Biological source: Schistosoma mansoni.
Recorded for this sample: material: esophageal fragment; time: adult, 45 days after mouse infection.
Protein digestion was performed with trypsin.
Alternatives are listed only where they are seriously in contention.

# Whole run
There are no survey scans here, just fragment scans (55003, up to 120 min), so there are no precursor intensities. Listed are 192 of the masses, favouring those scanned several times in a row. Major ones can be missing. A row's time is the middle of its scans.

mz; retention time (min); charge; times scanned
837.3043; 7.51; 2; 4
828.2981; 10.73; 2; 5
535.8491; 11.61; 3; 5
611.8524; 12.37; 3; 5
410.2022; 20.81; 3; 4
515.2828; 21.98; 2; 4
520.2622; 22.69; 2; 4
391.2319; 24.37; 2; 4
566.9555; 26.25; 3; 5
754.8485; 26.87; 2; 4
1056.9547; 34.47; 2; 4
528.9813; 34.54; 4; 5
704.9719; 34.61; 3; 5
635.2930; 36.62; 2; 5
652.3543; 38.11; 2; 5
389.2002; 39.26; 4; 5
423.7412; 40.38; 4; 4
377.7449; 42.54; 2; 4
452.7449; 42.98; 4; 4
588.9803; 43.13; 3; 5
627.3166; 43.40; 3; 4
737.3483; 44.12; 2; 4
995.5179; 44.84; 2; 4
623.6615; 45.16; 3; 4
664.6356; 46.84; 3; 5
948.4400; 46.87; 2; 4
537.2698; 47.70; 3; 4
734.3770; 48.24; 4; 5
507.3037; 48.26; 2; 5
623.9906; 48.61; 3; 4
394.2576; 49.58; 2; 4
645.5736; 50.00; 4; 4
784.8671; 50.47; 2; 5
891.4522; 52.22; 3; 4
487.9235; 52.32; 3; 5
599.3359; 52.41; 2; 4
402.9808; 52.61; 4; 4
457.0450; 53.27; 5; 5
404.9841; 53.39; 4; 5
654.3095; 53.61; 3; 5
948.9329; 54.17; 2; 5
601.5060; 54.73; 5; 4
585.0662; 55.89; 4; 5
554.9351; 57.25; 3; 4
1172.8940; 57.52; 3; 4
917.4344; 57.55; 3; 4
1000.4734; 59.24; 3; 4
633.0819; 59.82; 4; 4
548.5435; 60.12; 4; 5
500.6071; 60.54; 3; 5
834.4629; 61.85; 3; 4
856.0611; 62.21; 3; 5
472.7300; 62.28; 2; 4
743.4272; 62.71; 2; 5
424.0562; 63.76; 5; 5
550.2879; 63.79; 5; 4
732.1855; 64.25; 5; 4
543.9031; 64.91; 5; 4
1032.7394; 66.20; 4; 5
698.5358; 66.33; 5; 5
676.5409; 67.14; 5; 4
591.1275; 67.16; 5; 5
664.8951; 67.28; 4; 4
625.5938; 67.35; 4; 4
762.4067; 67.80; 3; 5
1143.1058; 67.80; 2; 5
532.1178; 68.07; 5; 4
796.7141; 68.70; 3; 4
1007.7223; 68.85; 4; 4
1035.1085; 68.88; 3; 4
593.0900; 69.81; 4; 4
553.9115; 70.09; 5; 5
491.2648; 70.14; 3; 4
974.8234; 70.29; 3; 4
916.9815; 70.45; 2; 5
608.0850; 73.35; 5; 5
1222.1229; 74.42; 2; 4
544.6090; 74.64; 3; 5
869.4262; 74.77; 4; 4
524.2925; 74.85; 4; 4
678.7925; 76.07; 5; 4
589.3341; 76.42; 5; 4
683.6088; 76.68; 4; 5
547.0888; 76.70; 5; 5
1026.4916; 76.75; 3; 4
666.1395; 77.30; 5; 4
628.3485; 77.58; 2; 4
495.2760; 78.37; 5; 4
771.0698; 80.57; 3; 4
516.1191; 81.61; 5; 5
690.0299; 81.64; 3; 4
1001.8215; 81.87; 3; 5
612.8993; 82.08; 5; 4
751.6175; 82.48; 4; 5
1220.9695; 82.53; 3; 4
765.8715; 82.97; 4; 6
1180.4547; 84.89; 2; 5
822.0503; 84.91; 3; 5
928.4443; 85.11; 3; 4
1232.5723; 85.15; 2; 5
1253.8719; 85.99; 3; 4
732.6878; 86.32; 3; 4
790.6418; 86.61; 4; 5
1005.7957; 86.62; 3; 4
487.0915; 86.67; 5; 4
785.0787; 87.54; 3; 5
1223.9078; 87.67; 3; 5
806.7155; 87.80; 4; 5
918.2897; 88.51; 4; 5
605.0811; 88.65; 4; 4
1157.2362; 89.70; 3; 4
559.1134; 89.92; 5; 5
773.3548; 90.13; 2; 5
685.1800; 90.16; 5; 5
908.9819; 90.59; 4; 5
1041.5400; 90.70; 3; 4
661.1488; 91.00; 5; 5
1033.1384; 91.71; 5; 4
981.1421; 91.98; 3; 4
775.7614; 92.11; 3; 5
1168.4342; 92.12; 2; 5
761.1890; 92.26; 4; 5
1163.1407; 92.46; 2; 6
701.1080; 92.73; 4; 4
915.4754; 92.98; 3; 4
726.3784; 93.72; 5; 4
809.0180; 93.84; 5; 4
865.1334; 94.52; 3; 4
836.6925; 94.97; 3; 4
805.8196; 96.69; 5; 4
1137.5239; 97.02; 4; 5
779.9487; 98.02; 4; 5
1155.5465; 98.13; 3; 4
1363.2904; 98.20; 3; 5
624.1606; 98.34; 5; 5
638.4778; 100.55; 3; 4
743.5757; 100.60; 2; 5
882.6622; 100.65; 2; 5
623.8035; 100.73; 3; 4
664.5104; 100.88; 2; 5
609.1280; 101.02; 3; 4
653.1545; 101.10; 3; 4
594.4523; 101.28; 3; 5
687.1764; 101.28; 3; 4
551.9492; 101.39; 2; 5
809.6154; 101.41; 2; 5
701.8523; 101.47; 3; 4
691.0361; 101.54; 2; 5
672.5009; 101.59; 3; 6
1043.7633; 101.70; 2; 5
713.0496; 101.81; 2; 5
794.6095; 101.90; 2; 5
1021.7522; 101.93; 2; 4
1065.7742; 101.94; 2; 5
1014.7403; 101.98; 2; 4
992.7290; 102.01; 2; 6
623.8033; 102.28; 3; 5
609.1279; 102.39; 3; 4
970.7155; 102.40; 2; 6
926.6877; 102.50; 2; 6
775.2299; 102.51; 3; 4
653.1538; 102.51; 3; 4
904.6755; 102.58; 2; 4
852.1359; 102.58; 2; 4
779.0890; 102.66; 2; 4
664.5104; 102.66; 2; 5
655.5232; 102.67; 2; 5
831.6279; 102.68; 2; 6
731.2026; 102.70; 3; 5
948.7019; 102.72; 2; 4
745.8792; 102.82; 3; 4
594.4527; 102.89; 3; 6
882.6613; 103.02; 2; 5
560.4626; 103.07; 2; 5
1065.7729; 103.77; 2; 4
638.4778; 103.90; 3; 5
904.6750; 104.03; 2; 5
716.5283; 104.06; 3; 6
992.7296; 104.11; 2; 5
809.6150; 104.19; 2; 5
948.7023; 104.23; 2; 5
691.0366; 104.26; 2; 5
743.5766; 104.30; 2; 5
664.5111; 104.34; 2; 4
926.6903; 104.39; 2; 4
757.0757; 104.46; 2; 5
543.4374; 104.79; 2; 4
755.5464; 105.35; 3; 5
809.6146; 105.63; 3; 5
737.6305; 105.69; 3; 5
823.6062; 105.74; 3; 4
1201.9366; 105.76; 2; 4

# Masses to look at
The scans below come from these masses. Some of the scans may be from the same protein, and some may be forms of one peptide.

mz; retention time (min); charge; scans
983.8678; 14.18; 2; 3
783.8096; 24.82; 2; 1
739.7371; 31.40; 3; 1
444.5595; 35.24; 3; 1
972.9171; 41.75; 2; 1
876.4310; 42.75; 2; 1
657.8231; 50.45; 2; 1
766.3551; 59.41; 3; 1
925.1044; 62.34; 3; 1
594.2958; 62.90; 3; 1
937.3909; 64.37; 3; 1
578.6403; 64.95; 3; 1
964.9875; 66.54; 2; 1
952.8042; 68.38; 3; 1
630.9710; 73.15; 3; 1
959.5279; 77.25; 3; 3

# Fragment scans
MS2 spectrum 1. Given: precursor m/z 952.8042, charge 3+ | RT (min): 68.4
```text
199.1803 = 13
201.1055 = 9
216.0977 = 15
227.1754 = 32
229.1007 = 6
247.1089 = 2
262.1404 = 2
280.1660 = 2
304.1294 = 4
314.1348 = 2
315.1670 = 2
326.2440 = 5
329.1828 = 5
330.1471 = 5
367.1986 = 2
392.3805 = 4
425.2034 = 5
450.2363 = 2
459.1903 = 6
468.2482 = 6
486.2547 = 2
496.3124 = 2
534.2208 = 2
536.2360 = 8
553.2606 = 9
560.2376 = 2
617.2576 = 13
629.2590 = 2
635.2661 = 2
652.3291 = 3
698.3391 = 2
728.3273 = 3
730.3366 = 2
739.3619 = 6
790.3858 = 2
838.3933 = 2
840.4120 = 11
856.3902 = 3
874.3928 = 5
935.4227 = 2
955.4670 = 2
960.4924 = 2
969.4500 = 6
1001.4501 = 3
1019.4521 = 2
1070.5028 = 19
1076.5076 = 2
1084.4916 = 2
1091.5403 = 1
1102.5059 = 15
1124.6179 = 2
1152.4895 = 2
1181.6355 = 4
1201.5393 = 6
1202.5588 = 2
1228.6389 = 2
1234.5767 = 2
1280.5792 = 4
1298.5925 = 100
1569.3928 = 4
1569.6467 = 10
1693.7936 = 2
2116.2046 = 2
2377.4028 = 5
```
Assignment: IIVPSLSTPDTGYTIPMTETSVQYDK
Posterior probability: 0.90
Close rivals: none close
Source protein: Laminin subunit alpha-1 (A0A5K4FDV5)
Matched peaks: 199.1803 a2, 201.1055 int(PM-CO), 227.1754 b2, 229.1007 int(PM), 262.1404 y2, 314.1348 int(TPD), 315.1670 int(SVQ), 326.2440 b3, 330.1471 int(PMT), 425.2034 y3, 459.1903 int(PMTE), 486.2547 int(PSLST), 534.2208 int(PDTGY), 536.2360 y4-NH3, 553.2606 y4, 560.2376 int(PMTET), 635.2661 int(PDTGYT), 652.3291 y5, 739.3619 y6, 838.3933 y14²⁺, 840.4120 y7, 969.4500 y8, 1070.5028 y9, 1124.6179 b11, 1181.6355 b12, 1201.5393 y10, 1280.5792 y11-H2O, 1298.5925 y11

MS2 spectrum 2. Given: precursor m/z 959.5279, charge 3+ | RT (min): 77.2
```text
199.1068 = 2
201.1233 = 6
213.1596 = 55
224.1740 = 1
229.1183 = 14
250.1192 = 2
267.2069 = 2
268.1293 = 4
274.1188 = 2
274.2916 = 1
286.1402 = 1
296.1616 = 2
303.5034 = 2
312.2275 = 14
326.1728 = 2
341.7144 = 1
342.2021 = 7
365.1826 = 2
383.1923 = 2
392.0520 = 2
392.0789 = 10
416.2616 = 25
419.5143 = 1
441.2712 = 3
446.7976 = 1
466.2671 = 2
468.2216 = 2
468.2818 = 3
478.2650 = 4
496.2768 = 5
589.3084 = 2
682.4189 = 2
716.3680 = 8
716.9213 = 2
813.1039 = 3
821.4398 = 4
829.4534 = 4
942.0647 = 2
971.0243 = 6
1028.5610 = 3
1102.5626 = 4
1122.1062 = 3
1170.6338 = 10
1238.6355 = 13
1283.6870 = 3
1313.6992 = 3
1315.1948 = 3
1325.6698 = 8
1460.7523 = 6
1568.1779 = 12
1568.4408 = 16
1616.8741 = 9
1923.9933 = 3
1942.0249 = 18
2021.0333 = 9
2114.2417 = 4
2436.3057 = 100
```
Assignment: VIVEPPTSIPLDRFPISWLQGDQLR
Posterior probability: 0.90
Close rivals: none close
Source protein: Laminin subunit alpha-1 (A0A5K4FDV5)
Matched peaks: 199.1068 int(PT), 201.1233 int(SI), 213.1596 b2, 229.1183 int(VE), 268.1293 int(PTS-H2O), 274.1188 int(SW), 286.1402 int(PTS), 296.1616 int(PPT), 312.2275 b3, 326.1728 int(VEP), 342.2021 int(IVE), 383.1923 int(PPTS), 416.2616 y3, 441.2712 b4, 496.2768 int(PPTSI), 716.3680 y6, 829.4534 y7, 971.0243 y16²⁺, 1102.5626 y9, 1923.9933 y16-NH3, 2436.3057 y21

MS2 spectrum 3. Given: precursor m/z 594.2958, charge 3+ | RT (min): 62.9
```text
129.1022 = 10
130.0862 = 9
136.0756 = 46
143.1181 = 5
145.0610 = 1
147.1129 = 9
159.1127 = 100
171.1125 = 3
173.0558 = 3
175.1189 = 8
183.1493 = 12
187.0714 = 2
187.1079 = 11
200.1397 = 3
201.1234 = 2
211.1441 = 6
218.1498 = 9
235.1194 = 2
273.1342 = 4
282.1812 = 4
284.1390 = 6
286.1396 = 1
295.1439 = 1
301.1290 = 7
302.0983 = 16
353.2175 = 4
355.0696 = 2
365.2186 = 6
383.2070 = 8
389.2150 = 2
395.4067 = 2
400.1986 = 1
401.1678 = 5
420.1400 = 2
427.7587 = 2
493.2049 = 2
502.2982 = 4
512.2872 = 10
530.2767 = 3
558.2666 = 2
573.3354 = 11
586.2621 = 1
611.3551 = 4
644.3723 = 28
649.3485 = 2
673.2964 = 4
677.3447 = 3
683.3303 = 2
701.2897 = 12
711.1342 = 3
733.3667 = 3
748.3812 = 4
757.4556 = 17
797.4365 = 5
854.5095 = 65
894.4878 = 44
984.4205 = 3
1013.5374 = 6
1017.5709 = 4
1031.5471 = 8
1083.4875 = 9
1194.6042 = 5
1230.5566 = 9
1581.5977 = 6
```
Assignment: SVDGEVYHPWVFFAK
Posterior probability: 0.99
Close rivals: none close
Source protein: Laminin subunit alpha-1 (A0A5K4FDV5)
Matched peaks: 129.1022 y1-H2O, 130.0862 y1-NH3, 136.0756 Y immonium, 145.0610 int(DG-CO), 147.1129 y1, 159.1127 a2, 173.0558 int(DG), 187.0714 int(GE), 187.1079 b2, 200.1397 y2-H2O, 201.1234 y2-NH3, 218.1498 y2, 235.1194 int(HP), 273.1342 int(YH-CO), 284.1390 int(PW), 286.1396 int(GEV), 295.1439 int(FF), 301.1290 int(YH), 302.0983 int(DGE), 365.2186 y3, 383.2070 int(PWV), 400.1986 int(VYH), 401.1678 int(VDGE), 512.2872 y4, 530.2767 int(PWVF), 611.3551 y5, 677.3447 int(PWVFF), 748.3812 int(PWVFFA), 797.4365 y6, 894.4878 y7, 1031.5471 y8, 1194.6042 y9
Apparently also in the isolation window: GLYPLAAIVDR (2+), giving 171.1125 b2, 175.1189 y1, 389.2150 y3, 502.2982 y4, 573.3354 y5, 644.3723 y6, 757.4556 y7, 854.5095 y8, 1017.5709 y9

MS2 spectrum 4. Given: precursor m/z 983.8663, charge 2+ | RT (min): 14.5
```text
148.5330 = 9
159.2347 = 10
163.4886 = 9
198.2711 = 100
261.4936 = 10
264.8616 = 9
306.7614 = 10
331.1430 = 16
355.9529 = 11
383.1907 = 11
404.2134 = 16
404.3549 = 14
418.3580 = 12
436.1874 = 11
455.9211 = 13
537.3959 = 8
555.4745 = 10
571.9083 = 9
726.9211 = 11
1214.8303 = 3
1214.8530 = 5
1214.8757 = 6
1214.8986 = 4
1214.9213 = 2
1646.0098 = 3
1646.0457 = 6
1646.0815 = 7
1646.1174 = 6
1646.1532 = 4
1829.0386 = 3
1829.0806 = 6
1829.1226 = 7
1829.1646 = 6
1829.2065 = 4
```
Assignment: AVC(cam)DC(cam)QHNTC(cam)GNNC(cam)EK
Posterior probability: 0.60
Close rivals: none close
Source protein: Laminin subunit alpha-1 (A0A5K4FDV5), if the peptide is right
Matched peaks: 331.1430 b3, 436.1874 y3

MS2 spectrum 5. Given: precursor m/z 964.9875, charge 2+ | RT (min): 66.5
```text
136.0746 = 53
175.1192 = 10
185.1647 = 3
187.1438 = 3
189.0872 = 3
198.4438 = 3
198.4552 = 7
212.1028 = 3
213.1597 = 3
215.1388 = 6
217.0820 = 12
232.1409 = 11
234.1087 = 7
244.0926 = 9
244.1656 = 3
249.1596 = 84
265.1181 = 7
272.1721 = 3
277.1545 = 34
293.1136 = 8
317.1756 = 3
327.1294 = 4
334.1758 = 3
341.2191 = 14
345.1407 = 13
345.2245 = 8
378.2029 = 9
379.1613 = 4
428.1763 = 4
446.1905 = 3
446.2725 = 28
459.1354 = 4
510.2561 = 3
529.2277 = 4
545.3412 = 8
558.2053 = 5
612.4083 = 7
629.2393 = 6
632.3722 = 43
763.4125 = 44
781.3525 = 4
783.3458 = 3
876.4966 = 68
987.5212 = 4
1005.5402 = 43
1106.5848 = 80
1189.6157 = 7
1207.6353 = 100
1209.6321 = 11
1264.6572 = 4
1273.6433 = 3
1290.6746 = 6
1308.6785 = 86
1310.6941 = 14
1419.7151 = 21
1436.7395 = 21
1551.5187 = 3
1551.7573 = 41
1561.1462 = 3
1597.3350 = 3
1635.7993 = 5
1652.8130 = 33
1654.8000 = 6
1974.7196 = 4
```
Assignment: YITDQTTTELMSVTLGR
Posterior probability: 0.99
Close rivals: none close
Source protein: Laminin subunit alpha-1 (A0A5K4FDV5)
Matched peaks: 136.0746 Y immonium, 175.1192 y1, 187.1438 int(IT-CO), 189.0872 int(TD-CO), 215.1388 int(IT), 217.0820 int(TD), 232.1409 y2, 244.0926 int(DQ), 249.1596 a2, 277.1545 b2, 327.1294 int(TDQ-H2O), 345.1407 int(TDQ), 345.2245 y3, 378.2029 b3, 446.1905 int(TDQT), 446.2725 y4, 545.3412 y5, 632.3722 y6, 763.4125 y7, 876.4966 y8, 987.5212 y9-H2O, 1005.5402 y9, 1106.5848 y10, 1189.6157 y11-H2O, 1207.6353 y11, 1290.6746 y12-H2O, 1308.6785 y12, 1419.7151 y13-NH3, 1436.7395 y13, 1551.7573 y14, 1635.7993 y15-NH3, 1652.8130 y15

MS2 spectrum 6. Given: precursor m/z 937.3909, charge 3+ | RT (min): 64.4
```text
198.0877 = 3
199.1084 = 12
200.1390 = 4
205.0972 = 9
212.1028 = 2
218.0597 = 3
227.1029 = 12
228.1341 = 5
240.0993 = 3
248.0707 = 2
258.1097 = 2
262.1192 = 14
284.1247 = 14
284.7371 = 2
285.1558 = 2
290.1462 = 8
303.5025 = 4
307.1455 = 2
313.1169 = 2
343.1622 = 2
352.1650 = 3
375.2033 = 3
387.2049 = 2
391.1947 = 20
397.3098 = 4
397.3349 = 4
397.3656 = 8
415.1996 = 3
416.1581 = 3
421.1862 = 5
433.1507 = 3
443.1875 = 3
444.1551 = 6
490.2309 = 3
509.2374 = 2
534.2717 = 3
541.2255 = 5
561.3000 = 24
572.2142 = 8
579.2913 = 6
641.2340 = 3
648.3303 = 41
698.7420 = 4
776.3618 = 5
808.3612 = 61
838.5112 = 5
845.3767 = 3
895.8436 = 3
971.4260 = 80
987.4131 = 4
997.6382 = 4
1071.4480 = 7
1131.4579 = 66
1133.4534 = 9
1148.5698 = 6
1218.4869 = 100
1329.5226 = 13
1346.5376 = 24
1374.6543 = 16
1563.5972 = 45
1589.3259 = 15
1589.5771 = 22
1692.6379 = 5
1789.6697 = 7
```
Assignment: GFFNLDVNNPEGC(cam)QSC(cam)YC(cam)SGLTDR
Posterior probability: 0.99
Close rivals: none close
Source protein: Laminin subunit alpha-1 (A0A5K4FDV5)
Matched peaks: 199.1084 int(PE-CO), 200.1390 int(NL-CO), 205.0972 b2, 212.1028 int(NP), 218.0597 int(GC(cam)), 227.1029 int(PE), 228.1341 int(NL), 248.0707 int(SC(cam)), 262.1192 int(FN), 284.1247 int(PEG), 290.1462 y2, 343.1622 int(NLD), 352.1650 b3, 375.2033 int(FNL), 391.1947 y3, 433.1507 int(GC(cam)QS), 443.1875 int(DVNN), 444.1551 int(PEGC(cam)), 490.2309 int(FNLD), 561.3000 y5, 572.2142 int(PEGC(cam)Q), 579.2913 b5, 648.3303 y6, 776.3618 b7-NH3, 808.3612 y7, 971.4260 y8, 1131.4579 y9, 1218.4869 y10, 1329.5226 y11-NH3, 1346.5376 y11, 1563.5972 y13, 1692.6379 y14

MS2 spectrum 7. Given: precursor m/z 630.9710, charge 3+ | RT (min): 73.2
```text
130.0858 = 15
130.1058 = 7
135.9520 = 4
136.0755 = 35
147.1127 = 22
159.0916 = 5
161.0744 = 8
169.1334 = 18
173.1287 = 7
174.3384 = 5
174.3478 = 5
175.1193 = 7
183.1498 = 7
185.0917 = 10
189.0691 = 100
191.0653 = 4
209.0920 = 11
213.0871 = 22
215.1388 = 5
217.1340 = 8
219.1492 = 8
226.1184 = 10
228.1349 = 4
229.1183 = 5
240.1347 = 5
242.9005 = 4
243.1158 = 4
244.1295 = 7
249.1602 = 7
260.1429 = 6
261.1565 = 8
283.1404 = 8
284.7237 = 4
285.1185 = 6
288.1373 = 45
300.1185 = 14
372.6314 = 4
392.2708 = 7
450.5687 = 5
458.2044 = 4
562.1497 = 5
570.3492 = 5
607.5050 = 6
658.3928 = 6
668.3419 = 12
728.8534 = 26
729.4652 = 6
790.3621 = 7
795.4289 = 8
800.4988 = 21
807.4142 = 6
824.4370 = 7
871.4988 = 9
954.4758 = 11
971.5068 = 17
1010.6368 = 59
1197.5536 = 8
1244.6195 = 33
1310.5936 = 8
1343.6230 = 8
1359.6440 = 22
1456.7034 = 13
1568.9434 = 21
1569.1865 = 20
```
Assignment: MGVFPDSWFRPFYNK
Posterior probability: 0.99
Close rivals: none close
Source protein: ATP synthase subunit b (G4VJX8)
Matched peaks: 130.0858 y1-NH3, 136.0755 Y immonium, 147.1127 y1, 159.0916 W immonium, 161.0744 a2, 185.0917 int(PD-CO), 189.0691 b2, 213.0871 int(PD), 244.1295 y2-NH3, 260.1429 a3, 261.1565 y2, 288.1373 b3, 300.1185 int(PDS), 668.3419 y5, 728.8534 y11²⁺, 807.4142 y6-NH3, 824.4370 y6, 954.4758 y7-NH3, 971.5068 y7, 1244.6195 y9, 1359.6440 y10, 1456.7034 y11

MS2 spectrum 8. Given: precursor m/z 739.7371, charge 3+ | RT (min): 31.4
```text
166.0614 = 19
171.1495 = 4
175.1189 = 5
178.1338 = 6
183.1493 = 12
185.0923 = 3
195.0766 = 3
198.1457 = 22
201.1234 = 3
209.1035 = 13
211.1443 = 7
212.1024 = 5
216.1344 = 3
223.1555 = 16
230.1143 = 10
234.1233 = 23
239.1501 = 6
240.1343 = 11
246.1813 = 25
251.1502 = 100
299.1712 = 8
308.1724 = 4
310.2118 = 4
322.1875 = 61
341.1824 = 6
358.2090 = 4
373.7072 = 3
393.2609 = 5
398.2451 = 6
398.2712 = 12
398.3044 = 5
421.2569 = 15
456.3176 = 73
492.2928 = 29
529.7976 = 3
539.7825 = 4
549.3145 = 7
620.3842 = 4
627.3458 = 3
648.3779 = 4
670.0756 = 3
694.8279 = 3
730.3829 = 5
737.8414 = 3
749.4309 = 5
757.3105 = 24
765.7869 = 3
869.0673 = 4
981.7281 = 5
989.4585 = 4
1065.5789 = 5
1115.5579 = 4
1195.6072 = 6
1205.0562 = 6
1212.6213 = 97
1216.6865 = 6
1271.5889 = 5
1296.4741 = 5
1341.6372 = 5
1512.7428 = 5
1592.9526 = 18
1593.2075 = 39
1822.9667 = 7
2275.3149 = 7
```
Assignment: LHAVAGVTQKPNQSTNDPIVK
Posterior probability: 0.99
Close rivals: none close
Source protein: ATP synthase subunit b (G4VJX8)
Matched peaks: 183.1493 int(PI-CO), 201.1234 int(VT), 209.1035 int(HA), 211.1443 int(PI), 212.1024 int(PN), 223.1555 a2, 230.1143 int(TQ), 246.1813 y2, 251.1502 b2, 299.1712 int(AVAG), 308.1724 int(HAV), 310.2118 int(PIV), 322.1875 b3, 358.2090 int(TQK), 393.2609 a4, 421.2569 b4, 456.3176 y4, 492.2928 b5, 549.3145 b6, 620.3842 a7, 648.3779 b7, 749.4309 b8, 1212.6213 y11, 1216.6865 b12

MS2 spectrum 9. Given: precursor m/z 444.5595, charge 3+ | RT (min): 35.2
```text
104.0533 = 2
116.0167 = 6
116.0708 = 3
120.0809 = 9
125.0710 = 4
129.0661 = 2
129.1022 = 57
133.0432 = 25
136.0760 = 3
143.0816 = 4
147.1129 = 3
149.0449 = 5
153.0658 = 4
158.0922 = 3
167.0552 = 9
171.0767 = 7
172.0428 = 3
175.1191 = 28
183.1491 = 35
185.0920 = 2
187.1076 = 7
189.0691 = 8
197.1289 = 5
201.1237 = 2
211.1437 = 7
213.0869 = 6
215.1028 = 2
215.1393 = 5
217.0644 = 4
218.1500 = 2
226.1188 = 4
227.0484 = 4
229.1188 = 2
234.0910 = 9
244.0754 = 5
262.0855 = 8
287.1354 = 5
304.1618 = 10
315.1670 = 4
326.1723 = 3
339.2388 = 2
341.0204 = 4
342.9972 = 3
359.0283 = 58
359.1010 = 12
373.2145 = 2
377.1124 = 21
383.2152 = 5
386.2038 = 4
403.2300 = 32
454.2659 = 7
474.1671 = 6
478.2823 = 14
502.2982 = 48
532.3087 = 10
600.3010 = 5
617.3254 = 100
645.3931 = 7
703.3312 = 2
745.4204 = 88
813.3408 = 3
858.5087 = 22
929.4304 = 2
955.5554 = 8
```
Assignment: C(cam)TDPIKDVVER
Posterior probability: 0.99
Close rivals: none close
Source protein: Hypothetical Schistosoma spp. protein UPF0506 (G4VLW5)
Matched peaks: 133.0432 a1, 158.0922 y1-NH3, 175.1191 y1, 183.1491 int(PI-CO), 185.0920 int(DP-CO), 187.1076 int(DV-CO), 201.1237 int(VE-CO), 211.1437 int(PI), 213.0869 int(DP), 215.1028 int(DV), 229.1188 int(VE), 234.0910 a2, 244.0754 b2-H2O, 262.0855 b2, 287.1354 y2-NH3, 304.1618 y2, 326.1723 int(DPI), 339.2388 int(PIK), 359.1010 b3-H2O, 373.2145 y6²⁺, 377.1124 b3, 386.2038 y3-NH3, 403.2300 y3, 454.2659 int(DPIK), 474.1671 b4, 478.2823 y8²⁺, 502.2982 y4, 600.3010 y5-NH3, 617.3254 y5, 745.4204 y6, 813.3408 b7-NH3, 858.5087 y7, 955.5554 y8

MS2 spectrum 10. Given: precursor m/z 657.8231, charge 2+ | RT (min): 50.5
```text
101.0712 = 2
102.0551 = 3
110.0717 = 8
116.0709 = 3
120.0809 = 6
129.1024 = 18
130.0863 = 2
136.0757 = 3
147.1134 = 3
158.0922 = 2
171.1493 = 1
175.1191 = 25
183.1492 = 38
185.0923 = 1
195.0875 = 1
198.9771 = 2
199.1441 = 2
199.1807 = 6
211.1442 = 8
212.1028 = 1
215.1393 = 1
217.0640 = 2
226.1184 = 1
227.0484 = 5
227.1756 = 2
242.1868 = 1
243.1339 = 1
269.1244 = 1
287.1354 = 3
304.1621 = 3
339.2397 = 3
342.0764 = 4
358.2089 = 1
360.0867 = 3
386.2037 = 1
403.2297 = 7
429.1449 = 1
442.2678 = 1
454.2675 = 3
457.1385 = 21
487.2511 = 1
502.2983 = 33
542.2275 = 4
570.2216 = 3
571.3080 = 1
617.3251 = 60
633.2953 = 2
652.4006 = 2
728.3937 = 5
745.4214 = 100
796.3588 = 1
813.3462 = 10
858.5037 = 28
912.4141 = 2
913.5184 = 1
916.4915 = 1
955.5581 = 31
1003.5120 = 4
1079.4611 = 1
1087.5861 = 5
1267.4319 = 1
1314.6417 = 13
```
Compared with scan 9, this peptide measures about 17.03 Da lighter. The peaks in common include that scan's y1, y2, y3, y4, y5, y6, y7 and y8. Shifted by that mass: that scan's b3 to 360.0867, b4 to 457.1385.
Assignment: C(pyrocam)TDPIKDVVER
Posterior probability: 0.75
Close rivals: none close
Source protein: Hypothetical Schistosoma spp. protein UPF0506 (G4VLW5), if the peptide is right
Matched peaks: 102.0551 E immonium, 158.0922 y1-NH3, 171.1493 int(VV-CO), 175.1191 y1, 183.1492 int(PI-CO), 199.1441 int(VV), 211.1442 int(PI), 217.0640 a2, 227.0484 b2-H2O, 242.1868 int(IK), 287.1354 y2-NH3, 304.1621 y2, 339.2397 int(PIK), 342.0764 b3-H2O, 360.0867 b3, 386.2037 y3-NH3, 403.2297 y3, 429.1449 a4, 442.2678 int(KDVV), 454.2675 int(DPIK), 457.1385 b4, 502.2983 y4, 542.2275 a5, 570.2216 b5, 617.3251 y5, 652.4006 int(PIKDVV), 728.3937 y6-NH3, 745.4214 y6, 813.3462 b7, 858.5037 y7, 912.4141 b8, 955.5581 y8, 1314.6417 precursor

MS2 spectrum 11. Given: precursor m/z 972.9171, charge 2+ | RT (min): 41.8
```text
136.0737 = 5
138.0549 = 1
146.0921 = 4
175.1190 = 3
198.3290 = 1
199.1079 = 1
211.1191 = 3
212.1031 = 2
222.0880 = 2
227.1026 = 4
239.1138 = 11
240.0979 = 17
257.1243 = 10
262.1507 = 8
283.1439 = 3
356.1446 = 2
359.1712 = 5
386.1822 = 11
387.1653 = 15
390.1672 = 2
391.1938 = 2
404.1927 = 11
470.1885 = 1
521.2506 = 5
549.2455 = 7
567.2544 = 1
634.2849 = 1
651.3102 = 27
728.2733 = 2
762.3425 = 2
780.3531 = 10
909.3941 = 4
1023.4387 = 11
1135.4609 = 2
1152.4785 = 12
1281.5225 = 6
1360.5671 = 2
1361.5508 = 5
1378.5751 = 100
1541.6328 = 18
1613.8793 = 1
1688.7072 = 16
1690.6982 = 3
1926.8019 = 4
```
Assignment: QQFYPEENEEPYESR
Posterior probability: 0.99
Close rivals: none close
Source protein: Uncharacterized protein (A0A3Q0KKE5)
Matched peaks: 136.0737 Y immonium, 175.1190 y1, 199.1079 int(PE-CO), 227.1026 int(PE), 239.1138 b2-H2O, 240.0979 b2-NH3, 257.1243 b2, 262.1507 y2, 356.1446 int(PEE), 386.1822 b3-H2O, 387.1653 b3-NH3, 390.1672 int(YPE), 391.1938 y3, 404.1927 b3, 470.1885 int(PEEN), 549.2455 b4-H2O, 567.2544 b4, 634.2849 y5-NH3, 651.3102 y5, 728.2733 int(PEENEE), 762.3425 y6-H2O, 780.3531 y6, 909.3941 y7, 1023.4387 y8, 1135.4609 y9-NH3, 1152.4785 y9, 1281.5225 y10, 1360.5671 y11-H2O, 1361.5508 y11-NH3, 1378.5751 y11, 1541.6328 y12, 1688.7072 y13

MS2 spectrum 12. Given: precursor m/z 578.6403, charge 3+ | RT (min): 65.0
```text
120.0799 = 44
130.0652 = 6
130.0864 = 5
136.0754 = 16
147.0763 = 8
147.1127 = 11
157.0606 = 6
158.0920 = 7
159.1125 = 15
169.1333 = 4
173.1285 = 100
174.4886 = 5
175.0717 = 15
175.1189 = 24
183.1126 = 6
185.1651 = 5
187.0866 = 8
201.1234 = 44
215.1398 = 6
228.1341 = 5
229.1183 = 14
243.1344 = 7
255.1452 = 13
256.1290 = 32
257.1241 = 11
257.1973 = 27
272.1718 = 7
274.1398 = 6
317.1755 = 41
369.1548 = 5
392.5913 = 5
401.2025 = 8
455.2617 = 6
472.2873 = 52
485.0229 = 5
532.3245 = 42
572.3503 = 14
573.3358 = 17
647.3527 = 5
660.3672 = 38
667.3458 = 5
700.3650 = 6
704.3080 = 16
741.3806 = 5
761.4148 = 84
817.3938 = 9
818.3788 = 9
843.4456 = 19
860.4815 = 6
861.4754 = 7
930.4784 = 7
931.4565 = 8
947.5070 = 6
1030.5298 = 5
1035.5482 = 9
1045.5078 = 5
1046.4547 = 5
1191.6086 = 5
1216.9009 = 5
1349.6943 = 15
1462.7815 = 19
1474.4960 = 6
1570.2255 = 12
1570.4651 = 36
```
Assignment: TVEAWLSSVTSTPVTR
Posterior probability: 0.99
Close rivals: none close
Source protein: Laminin subunit alpha-1 (A0A5K4FDV5)
Matched peaks: 147.0763 int(SS-CO), 157.0606 int(SS-H2O), 158.0920 y1-NH3, 173.1285 a2, 175.0717 int(SS), 175.1189 y1, 183.1126 b2-H2O, 201.1234 b2, 228.1341 y4-NH3²⁺, 229.1183 int(VE), 256.1290 int(SSV-H2O), 274.1398 int(SSV), 401.2025 b4, 455.2617 y4-NH3, 472.2873 y4, 573.3358 y5, 660.3672 y6, 700.3650 b6, 761.4148 y7, 860.4815 y8, 947.5070 y9

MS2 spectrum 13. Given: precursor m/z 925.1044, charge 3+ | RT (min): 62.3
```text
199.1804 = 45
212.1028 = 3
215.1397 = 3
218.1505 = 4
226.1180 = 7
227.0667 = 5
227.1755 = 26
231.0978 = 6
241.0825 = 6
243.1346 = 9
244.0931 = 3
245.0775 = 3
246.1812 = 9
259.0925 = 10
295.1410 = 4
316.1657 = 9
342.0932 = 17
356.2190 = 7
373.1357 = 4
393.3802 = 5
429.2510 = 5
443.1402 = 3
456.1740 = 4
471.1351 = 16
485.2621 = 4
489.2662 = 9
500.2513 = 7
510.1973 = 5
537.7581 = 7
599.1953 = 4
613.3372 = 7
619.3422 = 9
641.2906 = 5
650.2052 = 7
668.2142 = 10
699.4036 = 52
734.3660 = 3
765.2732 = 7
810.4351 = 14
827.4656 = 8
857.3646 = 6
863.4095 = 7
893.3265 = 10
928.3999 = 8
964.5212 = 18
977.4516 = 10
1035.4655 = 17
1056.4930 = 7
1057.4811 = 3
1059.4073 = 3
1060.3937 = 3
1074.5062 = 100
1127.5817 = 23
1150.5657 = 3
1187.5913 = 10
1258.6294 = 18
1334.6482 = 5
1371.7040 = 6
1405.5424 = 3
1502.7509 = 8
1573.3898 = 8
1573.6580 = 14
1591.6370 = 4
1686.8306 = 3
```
Assignment: LLEEWTEEDEQLMYHQPINEVK
Posterior probability: 0.99
Close rivals: none close
Source protein: ATP synthase subunit b (G4VJX8)
Matched peaks: 199.1804 a2, 227.1755 b2, 246.1812 y2, 356.2190 b3, 373.1357 int(DEQ), 485.2621 b4, 489.2662 y4, 699.4036 y6, 810.4351 y7-NH3, 827.4656 y7, 863.4095 y14-H2O²⁺, 964.5212 y8, 1127.5817 y9, 1258.6294 y10, 1371.7040 y11

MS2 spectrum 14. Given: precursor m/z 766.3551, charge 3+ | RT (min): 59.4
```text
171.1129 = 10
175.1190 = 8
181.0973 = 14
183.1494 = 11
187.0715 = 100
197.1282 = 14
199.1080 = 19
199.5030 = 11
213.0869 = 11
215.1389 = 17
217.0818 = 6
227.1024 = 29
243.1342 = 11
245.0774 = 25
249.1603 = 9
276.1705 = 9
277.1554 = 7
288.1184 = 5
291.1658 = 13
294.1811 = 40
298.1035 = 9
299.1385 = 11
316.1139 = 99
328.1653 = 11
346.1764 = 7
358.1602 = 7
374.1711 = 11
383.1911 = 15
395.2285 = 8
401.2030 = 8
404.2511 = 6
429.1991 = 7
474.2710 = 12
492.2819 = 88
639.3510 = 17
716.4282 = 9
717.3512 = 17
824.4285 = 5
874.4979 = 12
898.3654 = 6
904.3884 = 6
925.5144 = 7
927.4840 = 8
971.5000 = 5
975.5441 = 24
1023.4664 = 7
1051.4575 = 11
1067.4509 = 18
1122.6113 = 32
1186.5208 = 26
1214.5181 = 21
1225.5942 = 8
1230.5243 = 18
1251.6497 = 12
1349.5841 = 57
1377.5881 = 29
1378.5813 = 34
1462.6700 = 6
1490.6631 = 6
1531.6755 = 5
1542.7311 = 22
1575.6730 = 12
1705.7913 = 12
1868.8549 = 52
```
Assignment: ADEIYYGNERDFANFPTFK
Posterior probability: 0.99
Close rivals: none close
Source protein: ATP synthase subunit b (G4VJX8)
Matched peaks: 171.1129 int(PT-CO), 181.0973 int(PT-H2O), 187.0715 b2, 199.1080 int(PT), 215.1389 int(EI-CO), 217.0818 int(DE-CO), 243.1342 int(EI), 245.0774 int(DE), 276.1705 y2-H2O, 277.1554 y2-NH3, 288.1184 a3, 294.1811 y2, 298.1035 b3-H2O, 316.1139 b3, 328.1653 int(FPT-H2O), 346.1764 int(FPT), 358.1602 int(DEI), 395.2285 y3, 401.2030 a4, 429.1991 b4, 474.2710 y4-H2O, 492.2819 y4, 639.3510 y5, 824.4285 y7, 971.5000 y8, 1225.5942 y10-NH3, 1542.7311 y13, 1705.7913 y14, 1868.8549 y15
Apparently also in the isolation window: LAPEFTSAAQIISGK (2+), giving 291.1658 y3, 404.2511 y4, 716.4282 y7, 874.4979 y9, 975.5441 y10, 1122.6113 y11, 1251.6497 y12

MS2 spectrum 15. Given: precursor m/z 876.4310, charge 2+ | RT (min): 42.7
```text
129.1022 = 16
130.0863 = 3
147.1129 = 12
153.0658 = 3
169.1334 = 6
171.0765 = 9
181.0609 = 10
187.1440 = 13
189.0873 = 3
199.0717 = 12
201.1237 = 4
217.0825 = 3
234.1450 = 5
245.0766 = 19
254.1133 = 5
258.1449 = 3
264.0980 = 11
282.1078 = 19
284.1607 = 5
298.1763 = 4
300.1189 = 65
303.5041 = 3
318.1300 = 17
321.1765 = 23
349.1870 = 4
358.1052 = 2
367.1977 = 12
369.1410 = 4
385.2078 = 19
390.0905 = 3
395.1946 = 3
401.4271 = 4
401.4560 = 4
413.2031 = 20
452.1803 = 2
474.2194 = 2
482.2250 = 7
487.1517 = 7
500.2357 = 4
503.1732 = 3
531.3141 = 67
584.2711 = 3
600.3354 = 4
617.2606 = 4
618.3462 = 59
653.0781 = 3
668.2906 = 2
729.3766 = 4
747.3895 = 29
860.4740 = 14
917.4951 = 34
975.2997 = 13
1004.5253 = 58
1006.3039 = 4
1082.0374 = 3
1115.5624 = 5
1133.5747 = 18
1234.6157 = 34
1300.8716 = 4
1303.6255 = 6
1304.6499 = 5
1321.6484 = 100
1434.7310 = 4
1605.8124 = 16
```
Assignment: ESTISTESGLESPISSK
Posterior probability: 0.99
Close rivals: none close
Source protein: Laminin subunit alpha-1 (A0A5K4FDV5)
Matched peaks: 129.1022 y1-H2O, 130.0863 y1-NH3, 147.1129 y1, 189.0873 a2, 199.0717 b2-H2O, 201.1237 int(IS), 217.0825 b2, 234.1450 y2, 258.1449 int(SGL), 298.1763 int(SPI), 300.1189 b3-H2O, 318.1300 b3, 321.1765 y3, 385.2078 int(SPIS), 413.2031 b4-H2O, 500.2357 b5-H2O, 531.3141 y5, 600.3354 y6-H2O, 618.3462 y6, 729.3766 y7-H2O, 747.3895 y7, 860.4740 y8, 917.4951 y9, 1004.5253 y10, 1115.5624 y11-H2O, 1133.5747 y11, 1234.6157 y12, 1321.6484 y13, 1434.7310 y14

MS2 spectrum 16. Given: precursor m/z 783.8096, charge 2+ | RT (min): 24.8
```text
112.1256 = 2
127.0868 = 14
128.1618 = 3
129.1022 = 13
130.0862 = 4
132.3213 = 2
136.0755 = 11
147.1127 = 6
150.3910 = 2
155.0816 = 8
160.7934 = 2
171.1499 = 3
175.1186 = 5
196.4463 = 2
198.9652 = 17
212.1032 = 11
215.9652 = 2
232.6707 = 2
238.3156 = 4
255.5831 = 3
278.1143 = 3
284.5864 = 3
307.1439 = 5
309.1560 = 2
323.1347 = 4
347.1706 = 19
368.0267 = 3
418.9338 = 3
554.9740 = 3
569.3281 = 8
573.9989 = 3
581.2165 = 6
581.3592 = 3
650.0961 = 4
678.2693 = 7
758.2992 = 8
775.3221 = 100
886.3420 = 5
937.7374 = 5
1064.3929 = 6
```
Assignment: GPGYQC(cam)EPPC(cam)NC(cam)K
Posterior probability: 0.99
Close rivals: none close
Source protein: Laminin subunit alpha-1 (A0A5K4FDV5)
Matched peaks: 127.0868 a2, 129.1022 y1-H2O, 130.0862 y1-NH3, 136.0755 Y immonium, 147.1127 y1, 155.0816 b2, 212.1032 b3, 307.1439 y2, 581.2165 y4, 678.2693 y5, 758.2992 y6-NH3, 775.3221 y6, 1064.3929 y8

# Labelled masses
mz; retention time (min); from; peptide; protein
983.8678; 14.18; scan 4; AVC(cam)DC(cam)QHNTC(cam)GNNC(cam)EK (uncertain); Laminin subunit alpha-1 (A0A5K4FDV5), if the peptide is right
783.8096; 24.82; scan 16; GPGYQC(cam)EPPC(cam)NC(cam)K; Laminin subunit alpha-1 (A0A5K4FDV5)
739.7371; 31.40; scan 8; LHAVAGVTQKPNQSTNDPIVK; ATP synthase subunit b (G4VJX8)
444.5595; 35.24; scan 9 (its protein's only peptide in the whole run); C(cam)TDPIKDVVER; Hypothetical Schistosoma spp. protein UPF0506 (G4VLW5) (rests on one peptide)
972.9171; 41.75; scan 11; QQFYPEENEEPYESR; Uncharacterized protein (A0A3Q0KKE5)
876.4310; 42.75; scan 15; ESTISTESGLESPISSK; Laminin subunit alpha-1 (A0A5K4FDV5)
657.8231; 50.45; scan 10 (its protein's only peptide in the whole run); C(pyrocam)TDPIKDVVER (uncertain); Hypothetical Schistosoma spp. protein UPF0506 (G4VLW5), if the peptide is right (rests on one peptide)
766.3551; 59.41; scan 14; ADEIYYGNERDFANFPTFK; ATP synthase subunit b (G4VJX8)
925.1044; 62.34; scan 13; LLEEWTEEDEQLMYHQPINEVK; ATP synthase subunit b (G4VJX8)
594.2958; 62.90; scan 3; SVDGEVYHPWVFFAK; Laminin subunit alpha-1 (A0A5K4FDV5)
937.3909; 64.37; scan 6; GFFNLDVNNPEGC(cam)QSC(cam)YC(cam)SGLTDR; Laminin subunit alpha-1 (A0A5K4FDV5)
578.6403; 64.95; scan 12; TVEAWLSSVTSTPVTR; Laminin subunit alpha-1 (A0A5K4FDV5)
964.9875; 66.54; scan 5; YITDQTTTELMSVTLGR; Laminin subunit alpha-1 (A0A5K4FDV5)
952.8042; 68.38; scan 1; IIVPSLSTPDTGYTIPMTETSVQYDK; Laminin subunit alpha-1 (A0A5K4FDV5)
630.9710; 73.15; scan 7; MGVFPDSWFRPFYNK; ATP synthase subunit b (G4VJX8)
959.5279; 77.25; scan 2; VIVEPPTSIPLDRFPISWLQGDQLR; Laminin subunit alpha-1 (A0A5K4FDV5)

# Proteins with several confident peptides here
- Scans 1, 2, 3, 5, 6, 12, 15 and 16: 8 peptides of Laminin subunit alpha-1 (A0A5K4FDV5). These scans cover residues 178-192, 251-267, 510-522, 537-560, 589-614, 622-637, 743-767 and 801-817 of its 3681 residues. Scan 4 may belong here too.
- Scans 7, 8, 13 and 14: 4 peptides of ATP synthase subunit b (G4VJX8). These scans cover residues 26-46, 68-86, 96-110 and 163-184 of its 297 residues.